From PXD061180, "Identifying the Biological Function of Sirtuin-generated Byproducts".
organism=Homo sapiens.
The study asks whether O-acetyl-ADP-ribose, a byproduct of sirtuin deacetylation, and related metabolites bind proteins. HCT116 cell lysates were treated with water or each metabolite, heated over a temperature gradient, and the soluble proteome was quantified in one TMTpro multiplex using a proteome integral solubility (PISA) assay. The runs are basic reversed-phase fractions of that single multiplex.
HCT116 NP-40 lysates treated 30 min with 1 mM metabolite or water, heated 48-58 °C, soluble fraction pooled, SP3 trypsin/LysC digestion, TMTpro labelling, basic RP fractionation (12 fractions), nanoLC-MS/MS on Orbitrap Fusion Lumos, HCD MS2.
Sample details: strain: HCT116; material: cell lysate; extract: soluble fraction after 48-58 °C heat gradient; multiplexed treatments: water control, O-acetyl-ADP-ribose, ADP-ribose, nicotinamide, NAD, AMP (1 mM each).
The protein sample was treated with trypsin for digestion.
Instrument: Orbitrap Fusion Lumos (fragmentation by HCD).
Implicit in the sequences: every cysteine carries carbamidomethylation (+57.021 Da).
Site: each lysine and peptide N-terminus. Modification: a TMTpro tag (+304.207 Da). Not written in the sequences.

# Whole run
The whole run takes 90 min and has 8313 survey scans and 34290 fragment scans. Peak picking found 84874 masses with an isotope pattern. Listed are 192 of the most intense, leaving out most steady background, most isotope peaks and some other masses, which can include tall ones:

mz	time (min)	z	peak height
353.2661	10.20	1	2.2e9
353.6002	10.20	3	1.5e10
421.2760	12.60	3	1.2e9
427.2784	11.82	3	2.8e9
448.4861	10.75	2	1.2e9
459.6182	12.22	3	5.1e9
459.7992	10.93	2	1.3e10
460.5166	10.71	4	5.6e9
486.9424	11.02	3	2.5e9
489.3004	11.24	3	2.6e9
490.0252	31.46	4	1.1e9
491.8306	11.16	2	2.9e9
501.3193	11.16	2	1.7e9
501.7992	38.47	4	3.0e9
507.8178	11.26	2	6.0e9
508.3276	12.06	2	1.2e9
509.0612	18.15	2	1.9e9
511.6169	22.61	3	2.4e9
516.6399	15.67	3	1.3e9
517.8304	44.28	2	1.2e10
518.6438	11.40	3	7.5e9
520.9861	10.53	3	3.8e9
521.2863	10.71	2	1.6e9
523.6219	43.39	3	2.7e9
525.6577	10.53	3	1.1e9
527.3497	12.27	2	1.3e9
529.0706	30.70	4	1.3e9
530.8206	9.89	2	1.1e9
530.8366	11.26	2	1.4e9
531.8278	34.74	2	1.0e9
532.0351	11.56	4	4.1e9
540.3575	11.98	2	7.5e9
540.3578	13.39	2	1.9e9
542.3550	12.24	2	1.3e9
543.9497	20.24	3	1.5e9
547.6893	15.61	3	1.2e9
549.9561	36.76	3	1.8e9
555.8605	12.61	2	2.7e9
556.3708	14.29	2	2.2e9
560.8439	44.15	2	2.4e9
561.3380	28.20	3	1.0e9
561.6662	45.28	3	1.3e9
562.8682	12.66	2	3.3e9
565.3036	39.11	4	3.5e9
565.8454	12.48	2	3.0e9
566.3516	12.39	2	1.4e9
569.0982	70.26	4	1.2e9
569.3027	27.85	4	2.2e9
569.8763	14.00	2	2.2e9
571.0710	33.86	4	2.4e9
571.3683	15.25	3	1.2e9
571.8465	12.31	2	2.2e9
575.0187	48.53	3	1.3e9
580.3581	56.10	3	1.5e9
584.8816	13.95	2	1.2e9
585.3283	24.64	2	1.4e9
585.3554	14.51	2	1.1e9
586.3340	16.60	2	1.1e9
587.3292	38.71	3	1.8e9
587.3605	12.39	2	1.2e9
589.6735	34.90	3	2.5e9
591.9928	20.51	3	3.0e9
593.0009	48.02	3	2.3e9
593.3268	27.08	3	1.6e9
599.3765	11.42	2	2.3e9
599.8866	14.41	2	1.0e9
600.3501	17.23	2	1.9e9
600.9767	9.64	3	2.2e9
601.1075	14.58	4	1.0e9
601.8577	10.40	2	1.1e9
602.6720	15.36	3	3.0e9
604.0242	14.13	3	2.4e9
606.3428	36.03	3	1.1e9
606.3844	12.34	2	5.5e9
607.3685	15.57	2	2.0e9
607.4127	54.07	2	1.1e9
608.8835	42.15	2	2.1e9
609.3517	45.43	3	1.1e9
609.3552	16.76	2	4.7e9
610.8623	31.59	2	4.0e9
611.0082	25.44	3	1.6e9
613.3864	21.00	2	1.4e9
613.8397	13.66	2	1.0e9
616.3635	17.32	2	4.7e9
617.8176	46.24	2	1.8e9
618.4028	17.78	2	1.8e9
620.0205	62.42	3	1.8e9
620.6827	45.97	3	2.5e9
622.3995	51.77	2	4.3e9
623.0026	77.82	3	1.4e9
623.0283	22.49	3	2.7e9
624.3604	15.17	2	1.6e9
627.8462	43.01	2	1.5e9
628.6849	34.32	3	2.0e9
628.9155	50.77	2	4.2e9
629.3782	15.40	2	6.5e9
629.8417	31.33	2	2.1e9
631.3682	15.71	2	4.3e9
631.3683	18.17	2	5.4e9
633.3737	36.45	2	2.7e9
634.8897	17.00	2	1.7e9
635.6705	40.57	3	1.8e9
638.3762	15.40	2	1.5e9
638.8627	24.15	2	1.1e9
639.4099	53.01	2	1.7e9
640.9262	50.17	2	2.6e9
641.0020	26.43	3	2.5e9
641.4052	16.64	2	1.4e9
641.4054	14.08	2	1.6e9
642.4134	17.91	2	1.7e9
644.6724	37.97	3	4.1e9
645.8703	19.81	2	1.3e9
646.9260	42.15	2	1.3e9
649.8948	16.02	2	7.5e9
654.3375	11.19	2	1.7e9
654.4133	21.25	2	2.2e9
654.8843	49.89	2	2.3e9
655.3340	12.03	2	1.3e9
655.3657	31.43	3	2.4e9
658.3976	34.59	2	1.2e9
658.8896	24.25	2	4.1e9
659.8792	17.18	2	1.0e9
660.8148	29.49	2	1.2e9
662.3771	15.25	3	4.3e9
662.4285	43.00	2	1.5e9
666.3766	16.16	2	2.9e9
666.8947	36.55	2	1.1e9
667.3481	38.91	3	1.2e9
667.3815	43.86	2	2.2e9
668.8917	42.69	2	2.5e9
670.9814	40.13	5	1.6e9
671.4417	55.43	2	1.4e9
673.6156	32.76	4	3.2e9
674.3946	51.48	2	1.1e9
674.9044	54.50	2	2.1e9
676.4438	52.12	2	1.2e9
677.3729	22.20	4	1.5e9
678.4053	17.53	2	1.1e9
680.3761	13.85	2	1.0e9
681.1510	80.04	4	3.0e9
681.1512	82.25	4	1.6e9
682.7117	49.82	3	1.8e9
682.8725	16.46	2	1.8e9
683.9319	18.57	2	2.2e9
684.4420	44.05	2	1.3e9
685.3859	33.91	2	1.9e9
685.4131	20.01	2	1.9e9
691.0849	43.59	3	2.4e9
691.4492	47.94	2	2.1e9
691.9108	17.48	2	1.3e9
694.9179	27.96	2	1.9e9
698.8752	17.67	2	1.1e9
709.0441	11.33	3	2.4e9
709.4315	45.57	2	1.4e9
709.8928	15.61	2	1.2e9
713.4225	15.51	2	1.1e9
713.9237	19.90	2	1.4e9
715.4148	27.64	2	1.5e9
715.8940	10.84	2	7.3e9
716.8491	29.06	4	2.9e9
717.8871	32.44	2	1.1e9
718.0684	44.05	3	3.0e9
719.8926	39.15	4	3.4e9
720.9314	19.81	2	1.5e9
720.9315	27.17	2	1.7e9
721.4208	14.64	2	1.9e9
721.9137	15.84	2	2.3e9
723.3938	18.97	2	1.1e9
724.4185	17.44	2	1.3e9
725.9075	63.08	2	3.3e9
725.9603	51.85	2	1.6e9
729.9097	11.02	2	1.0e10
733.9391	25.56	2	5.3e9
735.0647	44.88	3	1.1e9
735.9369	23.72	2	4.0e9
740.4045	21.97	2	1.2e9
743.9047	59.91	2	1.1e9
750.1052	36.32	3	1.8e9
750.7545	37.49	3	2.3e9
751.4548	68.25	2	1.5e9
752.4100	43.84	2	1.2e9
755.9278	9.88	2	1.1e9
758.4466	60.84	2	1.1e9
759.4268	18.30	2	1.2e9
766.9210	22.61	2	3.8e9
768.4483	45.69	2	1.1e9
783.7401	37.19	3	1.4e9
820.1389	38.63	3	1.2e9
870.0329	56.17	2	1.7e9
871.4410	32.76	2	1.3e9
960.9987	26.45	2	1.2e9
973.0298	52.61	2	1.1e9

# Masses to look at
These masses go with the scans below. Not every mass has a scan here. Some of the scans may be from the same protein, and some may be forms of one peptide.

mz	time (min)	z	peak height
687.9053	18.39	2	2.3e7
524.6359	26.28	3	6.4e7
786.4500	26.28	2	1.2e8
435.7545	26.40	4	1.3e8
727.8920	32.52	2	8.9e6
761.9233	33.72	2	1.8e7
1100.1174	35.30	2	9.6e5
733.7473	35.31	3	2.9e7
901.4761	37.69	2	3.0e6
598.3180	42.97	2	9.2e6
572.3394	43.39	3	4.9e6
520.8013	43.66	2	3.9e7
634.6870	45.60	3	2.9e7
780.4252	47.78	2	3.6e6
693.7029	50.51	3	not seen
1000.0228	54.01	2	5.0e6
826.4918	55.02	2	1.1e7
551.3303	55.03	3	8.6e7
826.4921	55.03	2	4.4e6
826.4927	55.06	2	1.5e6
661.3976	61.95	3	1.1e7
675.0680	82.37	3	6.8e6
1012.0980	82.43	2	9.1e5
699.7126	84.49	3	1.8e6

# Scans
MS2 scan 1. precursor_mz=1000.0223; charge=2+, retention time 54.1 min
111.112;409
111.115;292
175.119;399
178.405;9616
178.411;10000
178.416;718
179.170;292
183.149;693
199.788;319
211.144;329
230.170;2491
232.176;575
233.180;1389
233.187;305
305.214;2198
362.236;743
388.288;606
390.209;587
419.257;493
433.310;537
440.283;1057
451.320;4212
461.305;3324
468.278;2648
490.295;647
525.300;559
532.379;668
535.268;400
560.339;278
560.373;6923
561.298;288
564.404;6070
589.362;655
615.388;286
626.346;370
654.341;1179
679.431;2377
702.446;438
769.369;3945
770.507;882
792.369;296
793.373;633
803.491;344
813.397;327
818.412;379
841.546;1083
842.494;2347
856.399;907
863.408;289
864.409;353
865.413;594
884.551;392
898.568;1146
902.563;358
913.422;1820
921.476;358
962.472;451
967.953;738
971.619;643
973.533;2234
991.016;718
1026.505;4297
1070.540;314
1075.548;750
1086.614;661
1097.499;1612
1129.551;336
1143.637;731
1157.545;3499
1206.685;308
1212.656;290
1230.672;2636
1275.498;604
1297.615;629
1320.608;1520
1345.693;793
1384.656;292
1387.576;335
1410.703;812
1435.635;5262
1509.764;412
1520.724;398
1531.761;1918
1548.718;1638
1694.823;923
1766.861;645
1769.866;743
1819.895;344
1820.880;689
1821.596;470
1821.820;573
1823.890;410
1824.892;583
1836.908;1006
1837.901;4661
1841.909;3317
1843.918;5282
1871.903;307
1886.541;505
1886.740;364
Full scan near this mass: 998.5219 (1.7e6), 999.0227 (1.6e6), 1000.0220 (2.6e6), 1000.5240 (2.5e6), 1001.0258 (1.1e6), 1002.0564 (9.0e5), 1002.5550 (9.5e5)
Ion assignments: 451.320 is y1, 564.404 is y2, 679.431 is y3, 842.494 is y4, 973.533 is y5, 1086.614 is y6, 1143.637 is y7, 1230.672 is y8, 1345.693 is y9, 1531.761 is y11, 468.278 is b1, 525.300 is b2, 654.341 is b3, 769.369 is b4, 856.399 is b5, 913.422 is b6, 1026.505 is b7, 1157.545 is b8, 1320.608 is b9, 1435.635 is b10, 1548.718 is b11, 433.310 is y1-H2O, 1212.656 is y8-H2O, 440.283 is a1, 626.346 is a3, 1129.551 is a8, 1520.724 is a11, 991.016 is parent-H2O++, 305.214 is intact tag
Possible sequences:
1) YGEDSGLMYDLK (almost certain, 99%)

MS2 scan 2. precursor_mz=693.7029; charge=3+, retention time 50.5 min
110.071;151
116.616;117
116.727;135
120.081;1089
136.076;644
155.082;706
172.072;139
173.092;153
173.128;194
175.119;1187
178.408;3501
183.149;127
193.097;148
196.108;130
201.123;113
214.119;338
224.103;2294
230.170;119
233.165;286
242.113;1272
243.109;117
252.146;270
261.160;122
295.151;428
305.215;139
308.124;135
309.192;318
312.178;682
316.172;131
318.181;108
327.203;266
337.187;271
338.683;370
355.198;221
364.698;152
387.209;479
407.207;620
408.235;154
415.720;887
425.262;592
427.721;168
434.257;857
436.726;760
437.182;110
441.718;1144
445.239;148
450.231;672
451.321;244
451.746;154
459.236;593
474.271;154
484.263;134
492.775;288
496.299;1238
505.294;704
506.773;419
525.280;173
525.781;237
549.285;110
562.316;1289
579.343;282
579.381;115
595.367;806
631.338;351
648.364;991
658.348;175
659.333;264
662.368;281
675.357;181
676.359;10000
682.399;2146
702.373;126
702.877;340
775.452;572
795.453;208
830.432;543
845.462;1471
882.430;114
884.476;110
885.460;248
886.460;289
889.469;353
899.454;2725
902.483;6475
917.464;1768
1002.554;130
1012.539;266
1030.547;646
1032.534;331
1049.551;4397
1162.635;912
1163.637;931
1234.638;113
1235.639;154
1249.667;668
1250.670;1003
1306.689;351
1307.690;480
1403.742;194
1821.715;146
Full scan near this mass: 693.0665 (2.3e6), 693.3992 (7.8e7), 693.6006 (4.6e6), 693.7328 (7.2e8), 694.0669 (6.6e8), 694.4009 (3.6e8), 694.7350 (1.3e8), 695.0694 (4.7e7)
Ion assignments: 175.119 is y1, 312.178 is y2, 425.262 is y3, 496.299 is y4, 595.367 is y5, 682.399 is y6, 845.462 is y7, 902.483 is y8, 451.746 is y8++, 1049.551 is y9, 525.280 is y9++, 1162.635 is y10, 1249.667 is y11, 1306.689 is y12, 1403.742 is y13, 702.373 is y13++, 549.285 is y16+++, 434.257 is b1, 505.294 is b2, 562.316 is b3, 676.359 is b4, 830.432 is b6, 917.464 is b7, 1030.547 is b8, 1234.638 is b10, 295.151 is y2-NH3, 408.235 is y3-NH3, 884.476 is y8-H2O, 885.460 is y8-NH3, 1032.534 is y9-NH3, 658.348 is b4-H2O, 659.333 is b4-NH3, 899.454 is b7-H2O, 1012.539 is b8-H2O, 648.364 is a4, 889.469 is a7, 1002.554 is a8, 155.082 is int. PG, 172.072 is int. GN, 173.128 is int. SL-CO, 201.123 is int. SL, 224.103 is int. PGS-H2O, 233.165 is int. LF-CO, 242.113 is int. PGS, 243.109 is int. AGN, 261.160 is int. LF, 308.124 is int. GYS, 318.181 is int. LFG, 355.198 is int. PGSL, 110.071 is immonium H, 120.081 is immonium F, 136.076 is immonium Y, 305.215 is intact tag, 1163.637 is y10 iso1, 1235.639 is b10 iso1, 1250.670 is y11 iso1, 1307.690 is y12 iso1
Possible sequences:
1) EAGNPGSLFGYSVALHR (almost certain, 99%)

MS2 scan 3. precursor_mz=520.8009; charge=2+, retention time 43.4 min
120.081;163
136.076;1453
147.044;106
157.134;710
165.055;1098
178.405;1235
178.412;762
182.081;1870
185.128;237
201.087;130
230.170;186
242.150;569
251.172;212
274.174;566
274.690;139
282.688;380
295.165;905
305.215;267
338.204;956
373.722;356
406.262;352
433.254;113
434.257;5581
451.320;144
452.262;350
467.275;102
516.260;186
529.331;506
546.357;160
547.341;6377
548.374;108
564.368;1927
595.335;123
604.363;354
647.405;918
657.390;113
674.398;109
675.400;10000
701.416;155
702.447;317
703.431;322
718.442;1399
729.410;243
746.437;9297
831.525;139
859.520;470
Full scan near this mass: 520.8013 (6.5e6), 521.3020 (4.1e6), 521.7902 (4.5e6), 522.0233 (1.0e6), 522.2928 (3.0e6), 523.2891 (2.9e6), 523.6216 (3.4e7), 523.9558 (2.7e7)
Ion assignments: 182.081 is y1, 295.165 is y2, 604.363 is b3, 675.400 is b4, 746.437 is b5, 859.520 is b6, 657.390 is b4-H2O, 647.405 is a4, 718.442 is a5, 831.525 is a6, 157.134 is int. AI-CO, 185.128 is int. AI, 242.150 is int. VAA, 136.076 is immonium Y, 305.215 is intact tag
Possible sequences:
1) AEVAAIY (highly likely, 90%)

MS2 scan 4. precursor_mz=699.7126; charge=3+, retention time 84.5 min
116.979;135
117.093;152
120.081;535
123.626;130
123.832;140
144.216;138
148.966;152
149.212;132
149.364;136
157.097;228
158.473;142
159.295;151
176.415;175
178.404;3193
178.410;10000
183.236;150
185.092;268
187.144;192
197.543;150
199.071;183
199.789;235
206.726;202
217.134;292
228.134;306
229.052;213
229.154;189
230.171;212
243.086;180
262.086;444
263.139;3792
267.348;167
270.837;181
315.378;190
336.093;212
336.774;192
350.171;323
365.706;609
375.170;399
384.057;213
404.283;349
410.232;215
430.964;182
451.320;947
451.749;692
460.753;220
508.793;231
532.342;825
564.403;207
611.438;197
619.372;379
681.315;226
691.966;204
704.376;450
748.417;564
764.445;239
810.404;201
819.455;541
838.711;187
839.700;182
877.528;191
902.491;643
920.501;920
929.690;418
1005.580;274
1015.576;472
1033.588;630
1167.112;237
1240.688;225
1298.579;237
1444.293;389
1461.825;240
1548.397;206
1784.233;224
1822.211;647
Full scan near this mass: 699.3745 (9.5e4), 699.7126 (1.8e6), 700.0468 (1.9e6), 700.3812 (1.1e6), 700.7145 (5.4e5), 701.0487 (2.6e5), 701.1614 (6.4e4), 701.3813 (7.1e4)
Ion assignments: 263.139 is y2, 350.171 is y3, 404.283 is b1, 532.342 is b3, 619.372 is b4, 748.417 is b5, 819.455 is b6, 920.501 is b7, 1033.588 is b8, 902.491 is b7-H2O, 1015.576 is b8-H2O, 375.170 is int. LNM(ox), 120.081 is immonium F
Possible sequences:
1) VGASEATLLNM(ox)LNISPF (almost certain, 99%)

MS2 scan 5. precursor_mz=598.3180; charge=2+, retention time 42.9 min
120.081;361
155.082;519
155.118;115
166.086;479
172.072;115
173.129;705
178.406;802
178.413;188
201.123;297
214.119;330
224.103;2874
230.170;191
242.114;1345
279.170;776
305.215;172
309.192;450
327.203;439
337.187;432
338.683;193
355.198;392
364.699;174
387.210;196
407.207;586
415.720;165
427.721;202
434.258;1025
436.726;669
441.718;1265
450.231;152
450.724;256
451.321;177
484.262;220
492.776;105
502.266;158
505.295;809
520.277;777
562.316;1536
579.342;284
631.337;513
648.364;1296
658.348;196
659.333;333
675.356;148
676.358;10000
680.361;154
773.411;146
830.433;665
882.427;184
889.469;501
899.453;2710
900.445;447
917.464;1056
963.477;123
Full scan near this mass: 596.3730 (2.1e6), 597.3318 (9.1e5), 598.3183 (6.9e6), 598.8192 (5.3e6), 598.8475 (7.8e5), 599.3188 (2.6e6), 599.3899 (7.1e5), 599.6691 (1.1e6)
Against scan 2, the neutral mass is about 883.47 Da lighter. The peaks in common include that scan's b1, b2, b3, b4, b6 and b7. Shifted by that mass: scan 2's y9 to 166.086 (y1 here), y10 to 279.170 (y2 here), y13 to 520.277 (y5 here).
Ion assignments: 166.086 is y1, 279.170 is y2, 520.277 is y5, 434.258 is b1, 505.295 is b2, 562.316 is b3, 676.358 is b4, 773.411 is b5, 830.433 is b6, 917.464 is b7, 502.266 is y5-H2O, 658.348 is b4-H2O, 659.333 is b4-NH3, 899.453 is b7-H2O, 900.445 is b7-NH3, 648.364 is a4, 889.469 is a7, 155.082 is int. PG, 172.072 is int. GN, 173.129 is int. SL-CO, 201.123 is int. SL, 224.103 is int. PGS-H2O, 242.114 is int. PGS, 355.198 is int. PGSL, 120.081 is immonium F, 305.215 is intact tag
Possible sequences:
1) EAGNPGSLF (almost certain, 99%)

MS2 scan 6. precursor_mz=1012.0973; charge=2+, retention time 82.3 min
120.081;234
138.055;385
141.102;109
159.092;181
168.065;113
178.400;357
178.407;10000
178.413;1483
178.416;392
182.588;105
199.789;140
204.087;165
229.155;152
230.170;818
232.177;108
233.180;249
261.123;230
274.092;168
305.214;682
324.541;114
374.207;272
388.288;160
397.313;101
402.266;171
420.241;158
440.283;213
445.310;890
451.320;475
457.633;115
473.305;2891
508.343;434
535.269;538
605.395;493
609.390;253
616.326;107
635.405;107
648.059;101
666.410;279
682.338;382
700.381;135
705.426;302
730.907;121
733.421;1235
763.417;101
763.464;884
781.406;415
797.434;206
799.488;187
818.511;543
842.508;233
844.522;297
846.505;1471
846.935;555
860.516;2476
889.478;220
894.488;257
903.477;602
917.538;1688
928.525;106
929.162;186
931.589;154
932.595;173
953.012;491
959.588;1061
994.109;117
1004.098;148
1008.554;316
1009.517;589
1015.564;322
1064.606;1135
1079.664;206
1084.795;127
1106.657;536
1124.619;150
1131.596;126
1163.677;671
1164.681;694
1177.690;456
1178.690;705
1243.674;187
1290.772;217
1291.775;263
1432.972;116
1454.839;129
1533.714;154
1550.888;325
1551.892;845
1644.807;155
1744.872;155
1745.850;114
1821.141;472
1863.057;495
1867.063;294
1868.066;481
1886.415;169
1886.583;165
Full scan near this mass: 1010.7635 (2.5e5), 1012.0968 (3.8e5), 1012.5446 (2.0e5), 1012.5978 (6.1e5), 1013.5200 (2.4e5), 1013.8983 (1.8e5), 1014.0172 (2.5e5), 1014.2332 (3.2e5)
Ion assignments: 451.320 is y1, 508.343 is y2, 609.390 is y3, 666.410 is y4, 763.464 is y5, 860.516 is y6, 917.538 is y7, 1064.606 is y8, 1177.690 is y9, 1290.772 is y10, 1550.888 is y12, 402.266 is b1, 473.305 is b2, 733.421 is b4, 846.505 is b5, 959.588 is b6, 1106.657 is b7, 1163.677 is b8, 842.508 is y6-H2O, 445.310 is a2, 705.426 is a4, 818.511 is a5, 931.589 is a6, 374.207 is int. PYI, 120.081 is immonium F, 305.214 is intact tag, 932.595 is a6 iso1, 1164.681 is b8 iso1, 1291.775 is y10 iso1
Possible sequences:
1) PAPYIIFGPPGTGK (almost certain, 99%)

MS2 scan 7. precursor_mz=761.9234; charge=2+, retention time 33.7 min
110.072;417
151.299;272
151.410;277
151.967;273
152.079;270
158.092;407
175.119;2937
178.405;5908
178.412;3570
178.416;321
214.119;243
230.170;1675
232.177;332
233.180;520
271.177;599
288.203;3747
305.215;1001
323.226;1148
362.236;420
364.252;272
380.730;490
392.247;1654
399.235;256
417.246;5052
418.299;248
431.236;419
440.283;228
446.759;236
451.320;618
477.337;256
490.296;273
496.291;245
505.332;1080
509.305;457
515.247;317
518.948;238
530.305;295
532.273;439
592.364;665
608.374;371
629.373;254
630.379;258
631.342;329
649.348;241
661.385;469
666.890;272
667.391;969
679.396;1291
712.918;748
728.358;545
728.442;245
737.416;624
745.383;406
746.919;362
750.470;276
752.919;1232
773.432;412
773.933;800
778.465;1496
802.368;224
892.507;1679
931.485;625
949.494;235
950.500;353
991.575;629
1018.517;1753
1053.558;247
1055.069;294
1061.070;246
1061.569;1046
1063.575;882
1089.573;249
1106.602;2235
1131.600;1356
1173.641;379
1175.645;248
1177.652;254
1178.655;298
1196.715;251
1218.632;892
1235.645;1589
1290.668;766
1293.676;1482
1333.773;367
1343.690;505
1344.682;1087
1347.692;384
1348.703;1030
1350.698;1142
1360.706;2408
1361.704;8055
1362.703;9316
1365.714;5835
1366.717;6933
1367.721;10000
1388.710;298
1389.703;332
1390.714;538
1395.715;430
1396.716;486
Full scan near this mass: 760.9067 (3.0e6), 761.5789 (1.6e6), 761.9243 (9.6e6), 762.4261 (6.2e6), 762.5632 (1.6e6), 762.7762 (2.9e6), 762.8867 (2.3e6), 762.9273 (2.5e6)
Ion assignments: 175.119 is y1, 288.203 is y2, 417.246 is y3, 532.273 is y4, 631.342 is y5, 745.383 is y6, 931.485 is y8, 1018.517 is y9, 1131.600 is y10, 392.247 is b1, 505.332 is b2, 592.364 is b3, 679.396 is b4, 778.465 is b5, 892.507 is b6, 991.575 is b7, 1106.602 is b8, 1235.645 is b9, 158.092 is y1-NH3, 271.177 is y2-NH3, 399.235 is y3-H2O, 515.247 is y4-NH3, 728.358 is y6-NH3, 661.385 is b4-H2O, 1089.573 is b8-NH3, 364.252 is a1, 477.337 is a2, 750.470 is a5, 752.919 is parent-H2O++, 305.215 is intact tag
Possible sequences:
1) SISSVNVDELR (almost certain, 99%)

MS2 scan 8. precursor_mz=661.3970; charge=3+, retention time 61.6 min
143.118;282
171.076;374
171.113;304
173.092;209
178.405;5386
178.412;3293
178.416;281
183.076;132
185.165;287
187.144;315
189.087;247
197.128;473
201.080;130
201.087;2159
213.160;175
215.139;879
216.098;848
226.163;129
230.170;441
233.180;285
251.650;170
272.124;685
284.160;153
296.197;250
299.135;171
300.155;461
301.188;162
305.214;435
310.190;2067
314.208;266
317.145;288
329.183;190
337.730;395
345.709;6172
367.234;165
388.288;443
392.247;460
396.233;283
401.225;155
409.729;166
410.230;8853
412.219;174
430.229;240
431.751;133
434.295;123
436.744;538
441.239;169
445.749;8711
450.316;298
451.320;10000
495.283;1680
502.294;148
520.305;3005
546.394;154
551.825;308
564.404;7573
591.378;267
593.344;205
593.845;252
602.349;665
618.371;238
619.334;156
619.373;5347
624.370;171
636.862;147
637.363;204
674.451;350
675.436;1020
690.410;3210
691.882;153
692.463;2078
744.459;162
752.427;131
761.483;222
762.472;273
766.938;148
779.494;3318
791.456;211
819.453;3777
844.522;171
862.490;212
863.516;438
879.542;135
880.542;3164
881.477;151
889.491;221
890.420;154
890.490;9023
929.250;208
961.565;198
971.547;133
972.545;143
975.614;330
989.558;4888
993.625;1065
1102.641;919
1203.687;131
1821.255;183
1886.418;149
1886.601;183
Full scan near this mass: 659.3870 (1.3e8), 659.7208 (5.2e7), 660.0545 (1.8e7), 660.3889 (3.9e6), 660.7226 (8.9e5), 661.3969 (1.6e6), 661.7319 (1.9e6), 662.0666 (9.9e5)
Ion assignments: 451.320 is y1, 226.163 is y1++, 564.404 is y2, 692.463 is y3, 779.494 is y4, 880.542 is y5, 993.625 is y6, 392.247 is b1, 520.305 is b2, 619.373 is b3, 690.410 is b4, 819.453 is b5, 890.490 is b6, 989.558 is b7, 1102.641 is b8, 1203.687 is b9, 434.295 is y1-NH3, 546.394 is y2-H2O, 674.451 is y3-H2O, 675.436 is y3-NH3, 761.483 is y4-H2O, 762.472 is y4-NH3, 863.516 is y5-NH3, 975.614 is y6-H2O, 502.294 is b2-H2O, 602.349 is b3-NH3, 971.547 is b7-H2O, 591.378 is a3, 791.456 is a5, 862.490 is a6, 961.565 is a7, 143.118 is int. VA-CO, 171.076 is int. TS-H2O, 171.113 is int. VA, 173.092 is int. AE-CO, 183.076 is int. AE-H2O, 185.165 is int. VL-CO, 187.144 is int. LT-CO, 189.087 is int. TS, 197.128 is int. LT-H2O, 201.087 is int. AE, 213.160 is int. VL, 215.139 is int. LT, 216.098 is int. SQ, 272.124 is int. AEA, 296.197 is int. VLT-H2O, 299.135 is int. TSQ-H2O, 300.155 is int. VAE, 314.208 is int. VLT, 317.145 is int. TSQ, 329.183 is int. SQL, 430.229 is int. LTSQ, 305.214 is intact tag, 972.545 is b7-H2O iso1
Possible sequences:
1) SQVAEAVLTSQLK (almost certain, 99%)

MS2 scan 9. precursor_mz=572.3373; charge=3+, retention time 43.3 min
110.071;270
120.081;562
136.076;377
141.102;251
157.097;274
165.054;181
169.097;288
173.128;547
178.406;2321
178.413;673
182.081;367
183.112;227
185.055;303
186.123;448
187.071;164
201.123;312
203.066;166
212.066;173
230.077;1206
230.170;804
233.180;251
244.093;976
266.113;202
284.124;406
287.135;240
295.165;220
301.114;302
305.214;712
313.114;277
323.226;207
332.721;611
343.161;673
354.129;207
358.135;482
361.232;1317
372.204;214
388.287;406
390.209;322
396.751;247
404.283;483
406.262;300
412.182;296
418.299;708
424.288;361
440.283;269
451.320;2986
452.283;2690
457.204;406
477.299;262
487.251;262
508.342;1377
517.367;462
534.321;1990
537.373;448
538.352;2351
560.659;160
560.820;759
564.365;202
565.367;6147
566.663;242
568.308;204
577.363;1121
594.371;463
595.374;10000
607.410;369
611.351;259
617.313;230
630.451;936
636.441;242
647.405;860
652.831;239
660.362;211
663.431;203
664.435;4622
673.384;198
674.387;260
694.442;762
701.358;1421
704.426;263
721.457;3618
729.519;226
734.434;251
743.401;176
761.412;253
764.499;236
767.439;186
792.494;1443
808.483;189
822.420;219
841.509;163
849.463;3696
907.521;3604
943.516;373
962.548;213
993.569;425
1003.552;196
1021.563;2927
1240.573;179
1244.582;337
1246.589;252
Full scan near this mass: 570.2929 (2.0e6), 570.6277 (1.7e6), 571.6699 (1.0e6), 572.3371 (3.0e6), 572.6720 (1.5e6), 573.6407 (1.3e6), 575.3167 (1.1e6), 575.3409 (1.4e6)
Ion assignments: 451.320 is y1, 538.352 is y2, 595.374 is y3, 694.442 is y4, 808.483 is y5, 452.283 is b1, 565.367 is b2, 664.435 is b3, 721.457 is b4, 792.494 is b5, 907.521 is b6, 1021.563 is b7, 577.363 is y3-H2O, 1003.552 is b7-H2O, 424.288 is a1, 537.373 is a2, 636.441 is a3, 764.499 is a5, 993.569 is a7, 566.663 is parent-NH3+++, 157.097 is int. VG, 187.071 is int. AD, 230.077 is int. DN, 244.093 is int. GAD, 301.114 is int. ADN, 343.161 is int. VGAD, 358.135 is int. GADN, 120.081 is immonium F, 305.214 is intact tag
Possible sequences:
1) FIVGADNVGSK (almost certain, 99%)

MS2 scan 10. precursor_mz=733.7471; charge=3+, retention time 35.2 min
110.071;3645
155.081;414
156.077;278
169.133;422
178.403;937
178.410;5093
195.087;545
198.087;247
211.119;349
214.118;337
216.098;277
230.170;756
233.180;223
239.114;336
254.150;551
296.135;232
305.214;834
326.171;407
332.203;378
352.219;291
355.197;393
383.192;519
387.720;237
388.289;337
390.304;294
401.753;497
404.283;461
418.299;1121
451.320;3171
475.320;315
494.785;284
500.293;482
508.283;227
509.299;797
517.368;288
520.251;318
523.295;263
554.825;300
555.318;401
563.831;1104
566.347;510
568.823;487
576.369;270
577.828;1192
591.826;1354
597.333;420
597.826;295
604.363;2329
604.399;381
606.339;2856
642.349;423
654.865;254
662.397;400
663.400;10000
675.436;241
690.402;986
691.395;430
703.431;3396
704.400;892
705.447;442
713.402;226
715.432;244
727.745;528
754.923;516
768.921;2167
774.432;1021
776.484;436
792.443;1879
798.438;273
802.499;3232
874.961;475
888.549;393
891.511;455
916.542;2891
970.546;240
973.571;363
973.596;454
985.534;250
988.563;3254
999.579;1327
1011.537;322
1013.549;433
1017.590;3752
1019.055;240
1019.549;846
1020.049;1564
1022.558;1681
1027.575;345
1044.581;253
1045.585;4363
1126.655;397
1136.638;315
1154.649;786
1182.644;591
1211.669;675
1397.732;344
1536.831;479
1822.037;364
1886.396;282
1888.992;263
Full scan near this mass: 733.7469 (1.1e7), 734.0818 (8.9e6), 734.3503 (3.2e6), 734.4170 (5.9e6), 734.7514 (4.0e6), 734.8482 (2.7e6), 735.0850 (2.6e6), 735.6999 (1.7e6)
Ion assignments: 451.320 is y1, 566.347 is y2, 663.400 is y3, 332.203 is y3++, 792.443 is y4, 891.511 is y5, 988.563 is y6, 494.785 is y6++, 1045.585 is y7, 523.295 is y7++, 1182.644 is y8, 591.826 is y8++, 642.349 is y9++, 1397.732 is y10, 798.438 is y12++, 418.299 is b1, 475.320 is b2, 604.363 is b3, 703.431 is b4, 802.499 is b5, 916.542 is b6, 1017.590 is b7, 1154.649 is b8, 577.828 is b8++, 1211.669 is b9, 606.339 is b9++, 654.865 is b10++, 704.400 is b11++, 1536.831 is b12, 768.921 is b12++, 874.961 is b14++, 774.432 is y4-H2O, 387.720 is y4-H2O++, 970.546 is y6-H2O, 1027.575 is y7-H2O, 999.579 is b7-H2O, 1136.638 is b8-H2O, 568.823 is b8-H2O++, 597.333 is b9-H2O++, 597.826 is b9-NH3++, 390.304 is a1, 576.369 is a3, 675.436 is a4, 888.549 is a6, 1126.655 is a8, 727.745 is parent-H2O+++, 155.081 is int. GP, 195.087 is int. HG, 198.087 is int. NT-H2O, 211.119 is int. TH-CO, 214.118 is int. VN, 216.098 is int. NT, 239.114 is int. TH, 254.150 is int. GPV, 296.135 is int. THG, 326.171 is int. PVE, 383.192 is int. GPVE, 110.071 is immonium H, 305.214 is intact tag
Possible sequences:
1) LGEVVNTHGPVEPDK (almost certain, 99%)

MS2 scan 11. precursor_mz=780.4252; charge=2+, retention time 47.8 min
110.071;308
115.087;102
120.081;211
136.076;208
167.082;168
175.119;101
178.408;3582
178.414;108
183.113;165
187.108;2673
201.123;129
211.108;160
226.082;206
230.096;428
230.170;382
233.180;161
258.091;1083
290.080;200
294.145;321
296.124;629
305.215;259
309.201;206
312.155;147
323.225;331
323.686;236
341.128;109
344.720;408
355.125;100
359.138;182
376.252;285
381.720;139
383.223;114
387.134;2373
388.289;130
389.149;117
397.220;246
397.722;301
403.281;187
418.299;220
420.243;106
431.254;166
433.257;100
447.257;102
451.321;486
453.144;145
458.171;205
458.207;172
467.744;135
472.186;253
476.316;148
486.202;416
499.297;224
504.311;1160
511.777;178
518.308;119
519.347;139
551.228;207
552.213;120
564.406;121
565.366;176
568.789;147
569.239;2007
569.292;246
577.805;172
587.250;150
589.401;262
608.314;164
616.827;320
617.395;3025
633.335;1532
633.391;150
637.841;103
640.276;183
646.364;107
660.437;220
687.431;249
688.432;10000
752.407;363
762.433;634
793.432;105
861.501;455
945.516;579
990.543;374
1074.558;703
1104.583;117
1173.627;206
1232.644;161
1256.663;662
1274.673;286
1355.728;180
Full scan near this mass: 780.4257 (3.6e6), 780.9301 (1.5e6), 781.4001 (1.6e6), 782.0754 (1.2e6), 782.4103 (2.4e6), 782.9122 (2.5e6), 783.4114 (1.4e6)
Ion assignments: 187.108 is y2, 376.252 is b1, 504.311 is b3, 617.395 is b4, 688.432 is b5, 945.516 is b7, 1074.558 is b8, 1173.627 is b9, 1274.673 is b10, 1256.663 is b10-H2O, 1355.728 is b11-H2O, 476.316 is a3, 589.401 is a4, 660.437 is a5, 183.113 is int. VT-H2O, 201.123 is int. VT, 230.096 is int. PC-CO, 258.091 is int. PC, 290.080 is int. CE, 387.134 is int. PCE, 389.149 is int. CEV, 458.171 is int. APCE, 486.202 is int. PCEV, 587.250 is int. PCEVT, 305.215 is intact tag
Possible sequences:
1) AGAIAPCEVTVPA (almost certain, 99%)

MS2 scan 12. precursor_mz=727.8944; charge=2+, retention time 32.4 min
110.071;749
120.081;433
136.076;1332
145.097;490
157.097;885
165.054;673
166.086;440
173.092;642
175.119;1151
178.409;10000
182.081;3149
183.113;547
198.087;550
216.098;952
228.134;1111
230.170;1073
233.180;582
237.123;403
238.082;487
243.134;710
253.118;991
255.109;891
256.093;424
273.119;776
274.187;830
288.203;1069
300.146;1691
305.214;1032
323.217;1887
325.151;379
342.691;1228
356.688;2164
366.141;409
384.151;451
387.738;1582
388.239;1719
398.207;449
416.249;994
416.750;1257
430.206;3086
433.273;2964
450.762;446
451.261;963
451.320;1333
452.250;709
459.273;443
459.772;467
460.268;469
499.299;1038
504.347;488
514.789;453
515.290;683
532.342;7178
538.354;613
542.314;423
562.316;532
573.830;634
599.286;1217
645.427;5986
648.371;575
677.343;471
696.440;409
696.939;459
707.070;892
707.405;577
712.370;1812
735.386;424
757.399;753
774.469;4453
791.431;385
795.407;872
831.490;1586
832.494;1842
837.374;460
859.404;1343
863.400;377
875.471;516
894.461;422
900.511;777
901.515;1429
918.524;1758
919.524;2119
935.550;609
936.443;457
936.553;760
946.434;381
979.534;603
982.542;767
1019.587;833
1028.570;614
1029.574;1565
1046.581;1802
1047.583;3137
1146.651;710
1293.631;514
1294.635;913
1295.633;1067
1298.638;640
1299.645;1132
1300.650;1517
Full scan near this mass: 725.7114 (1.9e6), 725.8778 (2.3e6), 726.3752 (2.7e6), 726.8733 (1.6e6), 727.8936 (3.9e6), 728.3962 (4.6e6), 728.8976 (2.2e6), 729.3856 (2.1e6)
Ion assignments: 182.081 is y1, 253.118 is y2, 433.273 is b1, 532.342 is b2, 645.427 is b3, 774.469 is b4, 831.490 is b5, 918.524 is b6, 1046.581 is b7, 900.511 is b6-H2O, 1028.570 is b7-H2O, 504.347 is a2, 228.134 is int. VGA, 255.109 is int. GSQ-H2O, 273.119 is int. GSQ, 136.076 is immonium Y, 305.214 is intact tag
Possible sequences:
1) QVLEGSQVGAY (almost certain, 99%)

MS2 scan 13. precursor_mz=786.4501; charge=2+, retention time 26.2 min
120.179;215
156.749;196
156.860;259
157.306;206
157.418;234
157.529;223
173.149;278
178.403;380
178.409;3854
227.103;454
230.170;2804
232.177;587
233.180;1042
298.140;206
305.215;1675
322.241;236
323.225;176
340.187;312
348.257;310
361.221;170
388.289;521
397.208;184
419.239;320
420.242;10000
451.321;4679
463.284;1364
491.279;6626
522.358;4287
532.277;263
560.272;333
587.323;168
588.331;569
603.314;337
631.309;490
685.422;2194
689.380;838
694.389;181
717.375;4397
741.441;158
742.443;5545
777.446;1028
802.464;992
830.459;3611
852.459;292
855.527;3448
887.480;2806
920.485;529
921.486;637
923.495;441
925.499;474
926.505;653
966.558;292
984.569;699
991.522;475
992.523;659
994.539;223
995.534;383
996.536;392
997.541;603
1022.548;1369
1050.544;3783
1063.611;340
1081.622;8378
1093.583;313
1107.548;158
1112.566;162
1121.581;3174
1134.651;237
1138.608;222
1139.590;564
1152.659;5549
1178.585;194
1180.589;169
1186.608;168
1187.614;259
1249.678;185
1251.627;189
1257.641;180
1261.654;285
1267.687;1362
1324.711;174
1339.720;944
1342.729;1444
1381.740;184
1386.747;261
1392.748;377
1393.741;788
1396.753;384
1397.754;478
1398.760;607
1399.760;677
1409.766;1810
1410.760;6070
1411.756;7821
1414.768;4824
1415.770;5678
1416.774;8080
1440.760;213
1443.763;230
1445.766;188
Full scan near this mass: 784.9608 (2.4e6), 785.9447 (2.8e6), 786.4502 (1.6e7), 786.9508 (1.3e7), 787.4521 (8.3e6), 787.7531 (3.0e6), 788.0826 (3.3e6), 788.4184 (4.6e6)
Ion assignments: 451.321 is y1, 522.358 is y2, 685.422 is y3, 742.443 is y4, 855.527 is y5, 984.569 is y6, 1081.622 is y7, 1152.659 is y8, 420.242 is b1, 491.279 is b2, 588.331 is b3, 717.375 is b4, 830.459 is b5, 887.480 is b6, 1050.544 is b7, 1121.581 is b8, 966.558 is y6-H2O, 1063.611 is y7-H2O, 1134.651 is y8-H2O, 463.284 is a2, 689.380 is a4, 802.464 is a5, 1022.548 is a7, 1093.583 is a8, 777.446 is parent-H2O++, 227.103 is int. PE, 298.140 is int. APE, 340.187 is int. PEL, 397.208 is int. PELG, 560.272 is int. PELGY, 631.309 is int. PELGYA, 305.215 is intact tag
Possible sequences:
1) DAPELGYAK (almost certain, 99%)

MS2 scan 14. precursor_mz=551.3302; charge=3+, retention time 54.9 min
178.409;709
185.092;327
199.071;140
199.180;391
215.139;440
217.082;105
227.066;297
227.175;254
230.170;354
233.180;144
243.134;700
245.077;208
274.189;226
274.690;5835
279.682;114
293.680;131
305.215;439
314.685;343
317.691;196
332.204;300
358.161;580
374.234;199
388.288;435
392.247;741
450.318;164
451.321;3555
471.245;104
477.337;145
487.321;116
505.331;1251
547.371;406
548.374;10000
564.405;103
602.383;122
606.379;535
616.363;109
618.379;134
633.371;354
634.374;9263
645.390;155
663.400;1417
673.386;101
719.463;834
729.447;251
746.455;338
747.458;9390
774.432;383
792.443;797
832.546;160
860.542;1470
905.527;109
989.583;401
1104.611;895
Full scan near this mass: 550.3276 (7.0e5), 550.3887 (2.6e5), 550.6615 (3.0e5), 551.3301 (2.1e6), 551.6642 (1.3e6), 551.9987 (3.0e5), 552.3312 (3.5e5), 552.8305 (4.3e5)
Ion assignments: 451.321 is y1, 548.374 is y2, 274.690 is y2++, 663.400 is y3, 332.204 is y3++, 792.443 is y4, 905.527 is y5, 392.247 is b1, 505.331 is b2, 634.374 is b3, 747.458 is b4, 860.542 is b5, 989.583 is b6, 1104.611 is b7, 645.390 is y3-H2O, 774.432 is y4-H2O, 487.321 is b2-H2O, 616.363 is b3-H2O, 729.447 is b4-H2O, 477.337 is a2, 606.379 is a3, 719.463 is a4, 832.546 is a5, 199.180 is int. LL-CO, 215.139 is int. LE-CO, 217.082 is int. ED-CO, 227.066 is int. ED-H2O, 227.175 is int. LL, 243.134 is int. LE, 245.077 is int. ED, 358.161 is int. LED, 471.245 is int. LLED, 305.215 is intact tag
Possible sequences:
1) SLELLEDPK (almost certain, 99%)

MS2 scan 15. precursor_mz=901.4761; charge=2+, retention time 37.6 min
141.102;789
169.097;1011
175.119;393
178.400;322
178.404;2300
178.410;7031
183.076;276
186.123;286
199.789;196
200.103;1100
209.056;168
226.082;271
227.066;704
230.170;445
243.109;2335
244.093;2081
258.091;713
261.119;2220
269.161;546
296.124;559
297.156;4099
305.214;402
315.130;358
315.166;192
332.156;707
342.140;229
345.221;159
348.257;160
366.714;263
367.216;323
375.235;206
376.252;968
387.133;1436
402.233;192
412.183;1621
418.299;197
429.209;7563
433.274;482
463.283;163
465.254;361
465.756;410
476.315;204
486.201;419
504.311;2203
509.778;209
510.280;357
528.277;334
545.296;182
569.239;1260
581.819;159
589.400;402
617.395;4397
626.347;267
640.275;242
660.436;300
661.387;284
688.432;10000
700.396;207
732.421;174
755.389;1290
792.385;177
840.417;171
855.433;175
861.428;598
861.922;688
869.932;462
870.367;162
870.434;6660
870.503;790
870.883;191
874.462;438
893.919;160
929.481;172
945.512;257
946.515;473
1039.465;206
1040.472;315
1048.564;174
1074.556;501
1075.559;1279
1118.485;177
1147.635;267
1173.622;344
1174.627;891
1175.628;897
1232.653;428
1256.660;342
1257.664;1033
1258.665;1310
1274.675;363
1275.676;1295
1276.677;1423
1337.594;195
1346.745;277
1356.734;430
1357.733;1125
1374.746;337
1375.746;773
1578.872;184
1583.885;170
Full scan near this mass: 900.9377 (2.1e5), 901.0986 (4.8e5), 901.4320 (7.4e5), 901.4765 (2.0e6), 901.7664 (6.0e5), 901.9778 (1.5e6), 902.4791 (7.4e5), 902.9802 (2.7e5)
Relative to scan 11, the neutral mass is about 242.10 Da heavier. Recurring here: that scan's b1, b3, b4, b5, b7, b8, b9 and b10. Shifted by that mass: scan 11's y2 to 429.209 (y4 here).
Ion assignments: 261.119 is y2, 332.156 is y3, 429.209 is y4, 528.277 is y5, 376.252 is b1, 433.274 is b2, 504.311 is b3, 617.395 is b4, 688.432 is b5, 945.512 is b7, 1074.556 is b8, 1173.622 is b9, 1274.675 is b10, 243.109 is y2-H2O, 244.093 is y2-NH3, 315.130 is y3-NH3, 412.183 is y4-NH3, 840.417 is y8-NH3, 1256.660 is b10-H2O, 348.257 is a1, 476.315 is a3, 589.400 is a4, 660.436 is a5, 297.156 is int. PAQ, 387.133 is int. PCE, 486.201 is int. PCEV, 305.214 is intact tag
Possible sequences:
1) AGAIAPCEVTVPAQN (almost certain, 99%)

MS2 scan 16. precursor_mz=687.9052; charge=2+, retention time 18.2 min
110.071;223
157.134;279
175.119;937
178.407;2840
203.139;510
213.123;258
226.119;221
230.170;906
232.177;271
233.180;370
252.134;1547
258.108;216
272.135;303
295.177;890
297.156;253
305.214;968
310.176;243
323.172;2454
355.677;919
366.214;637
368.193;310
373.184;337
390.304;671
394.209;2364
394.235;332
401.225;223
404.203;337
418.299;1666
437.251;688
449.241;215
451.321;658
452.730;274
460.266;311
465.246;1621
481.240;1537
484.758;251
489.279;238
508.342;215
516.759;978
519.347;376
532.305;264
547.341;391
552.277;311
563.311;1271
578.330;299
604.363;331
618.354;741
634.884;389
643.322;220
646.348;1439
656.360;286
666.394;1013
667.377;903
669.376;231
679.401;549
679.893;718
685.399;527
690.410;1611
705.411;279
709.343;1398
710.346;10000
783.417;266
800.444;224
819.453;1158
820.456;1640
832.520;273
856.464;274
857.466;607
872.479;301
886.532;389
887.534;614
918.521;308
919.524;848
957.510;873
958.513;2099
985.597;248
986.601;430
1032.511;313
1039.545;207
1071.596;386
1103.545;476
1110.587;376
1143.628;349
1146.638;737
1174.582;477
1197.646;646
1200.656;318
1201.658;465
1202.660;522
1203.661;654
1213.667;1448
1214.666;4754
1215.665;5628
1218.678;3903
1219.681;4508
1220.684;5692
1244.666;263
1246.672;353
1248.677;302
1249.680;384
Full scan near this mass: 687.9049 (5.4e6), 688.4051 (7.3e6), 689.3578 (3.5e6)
Ion assignments: 175.119 is y1, 489.279 is y4, 685.399 is y6, 856.464 is y8, 957.510 is y9, 418.299 is b1, 519.347 is b2, 690.410 is b4, 886.532 is b6, 985.597 is b7, 272.135 is y2-NH3, 373.184 is y3-NH3, 390.304 is a1, 305.214 is intact tag
Possible sequences:
1) ITGNPVVTNR (highly likely, 90%)

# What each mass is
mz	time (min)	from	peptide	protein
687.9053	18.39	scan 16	ITGNPVVTNR	MOV10
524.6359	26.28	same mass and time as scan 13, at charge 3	DAPELGYAK	NPLOC4
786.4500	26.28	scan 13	DAPELGYAK	NPLOC4
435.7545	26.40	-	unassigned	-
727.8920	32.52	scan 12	QVLEGSQVGAY	ITGA3
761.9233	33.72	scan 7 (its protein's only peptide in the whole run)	SISSVNVDELR	CSPP1 (rests on one peptide)
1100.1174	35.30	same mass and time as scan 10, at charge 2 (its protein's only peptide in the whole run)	LGEVVNTHGPVEPDK	NMT1 (rests on one peptide)
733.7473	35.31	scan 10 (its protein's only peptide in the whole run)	LGEVVNTHGPVEPDK	NMT1 (rests on one peptide)
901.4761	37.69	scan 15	AGAIAPCEVTVPAQN	RPLP0P6 (or a close relative)
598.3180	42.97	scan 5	EAGNPGSLF	ITGA3
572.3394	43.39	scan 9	FIVGADNVGSK	RPLP0P6 (or a close relative)
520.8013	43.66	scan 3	AEVAAIY	NPLOC4
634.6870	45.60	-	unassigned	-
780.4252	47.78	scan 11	AGAIAPCEVTVPA	RPLP0P6 (or a close relative)
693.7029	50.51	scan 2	EAGNPGSLFGYSVALHR	ITGA3
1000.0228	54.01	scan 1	YGEDSGLMYDLK	HARS2
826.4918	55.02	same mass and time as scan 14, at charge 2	SLELLEDPK	NPLOC4
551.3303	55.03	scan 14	SLELLEDPK	NPLOC4
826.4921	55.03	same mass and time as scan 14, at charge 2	SLELLEDPK	NPLOC4
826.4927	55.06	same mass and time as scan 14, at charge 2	SLELLEDPK	NPLOC4
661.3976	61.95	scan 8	SQVAEAVLTSQLK	HARS2
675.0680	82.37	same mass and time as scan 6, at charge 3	PAPYIIFGPPGTGK	MOV10
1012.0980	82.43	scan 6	PAPYIIFGPPGTGK	MOV10
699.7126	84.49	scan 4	VGASEATLLNM(ox)LNISPF	RPLP0P6 (or a close relative)

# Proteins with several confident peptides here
- Scans 1 and 8: 2 peptides of Histidine--tRNA ligase, mitochondrial (HARS2, P49590). These scans cover residues 35-47 and 108-119 of its 506 residues.
- Scans 2, 5 and 12: 3 peptides of Integrin alpha-3 (ITGA3, P26006). These scans cover residues 44-60 and 296-306 of its 1051 residues.
- Scans 3, 13 and 14: 3 peptides of Nuclear protein localization protein 4 homolog (NPLOC4, Q8TAT6). These scans cover residues 268-274, 284-292 and 405-413 of its 608 residues.
- Scans 4, 9, 11 and 15: 4 peptides of Putative ribosomal protein uL10-like (RPLP0P6, Q8NHW5). These scans cover residues 28-38, 113-127 and 167-183 of its 317 residues. Each could also come from a close relative.
- Scans 6 and 16: 2 peptides of Helicase MOV-10 (MOV10, Q9HCE1). These scans cover residues 261-270 and 517-530 of its 1003 residues.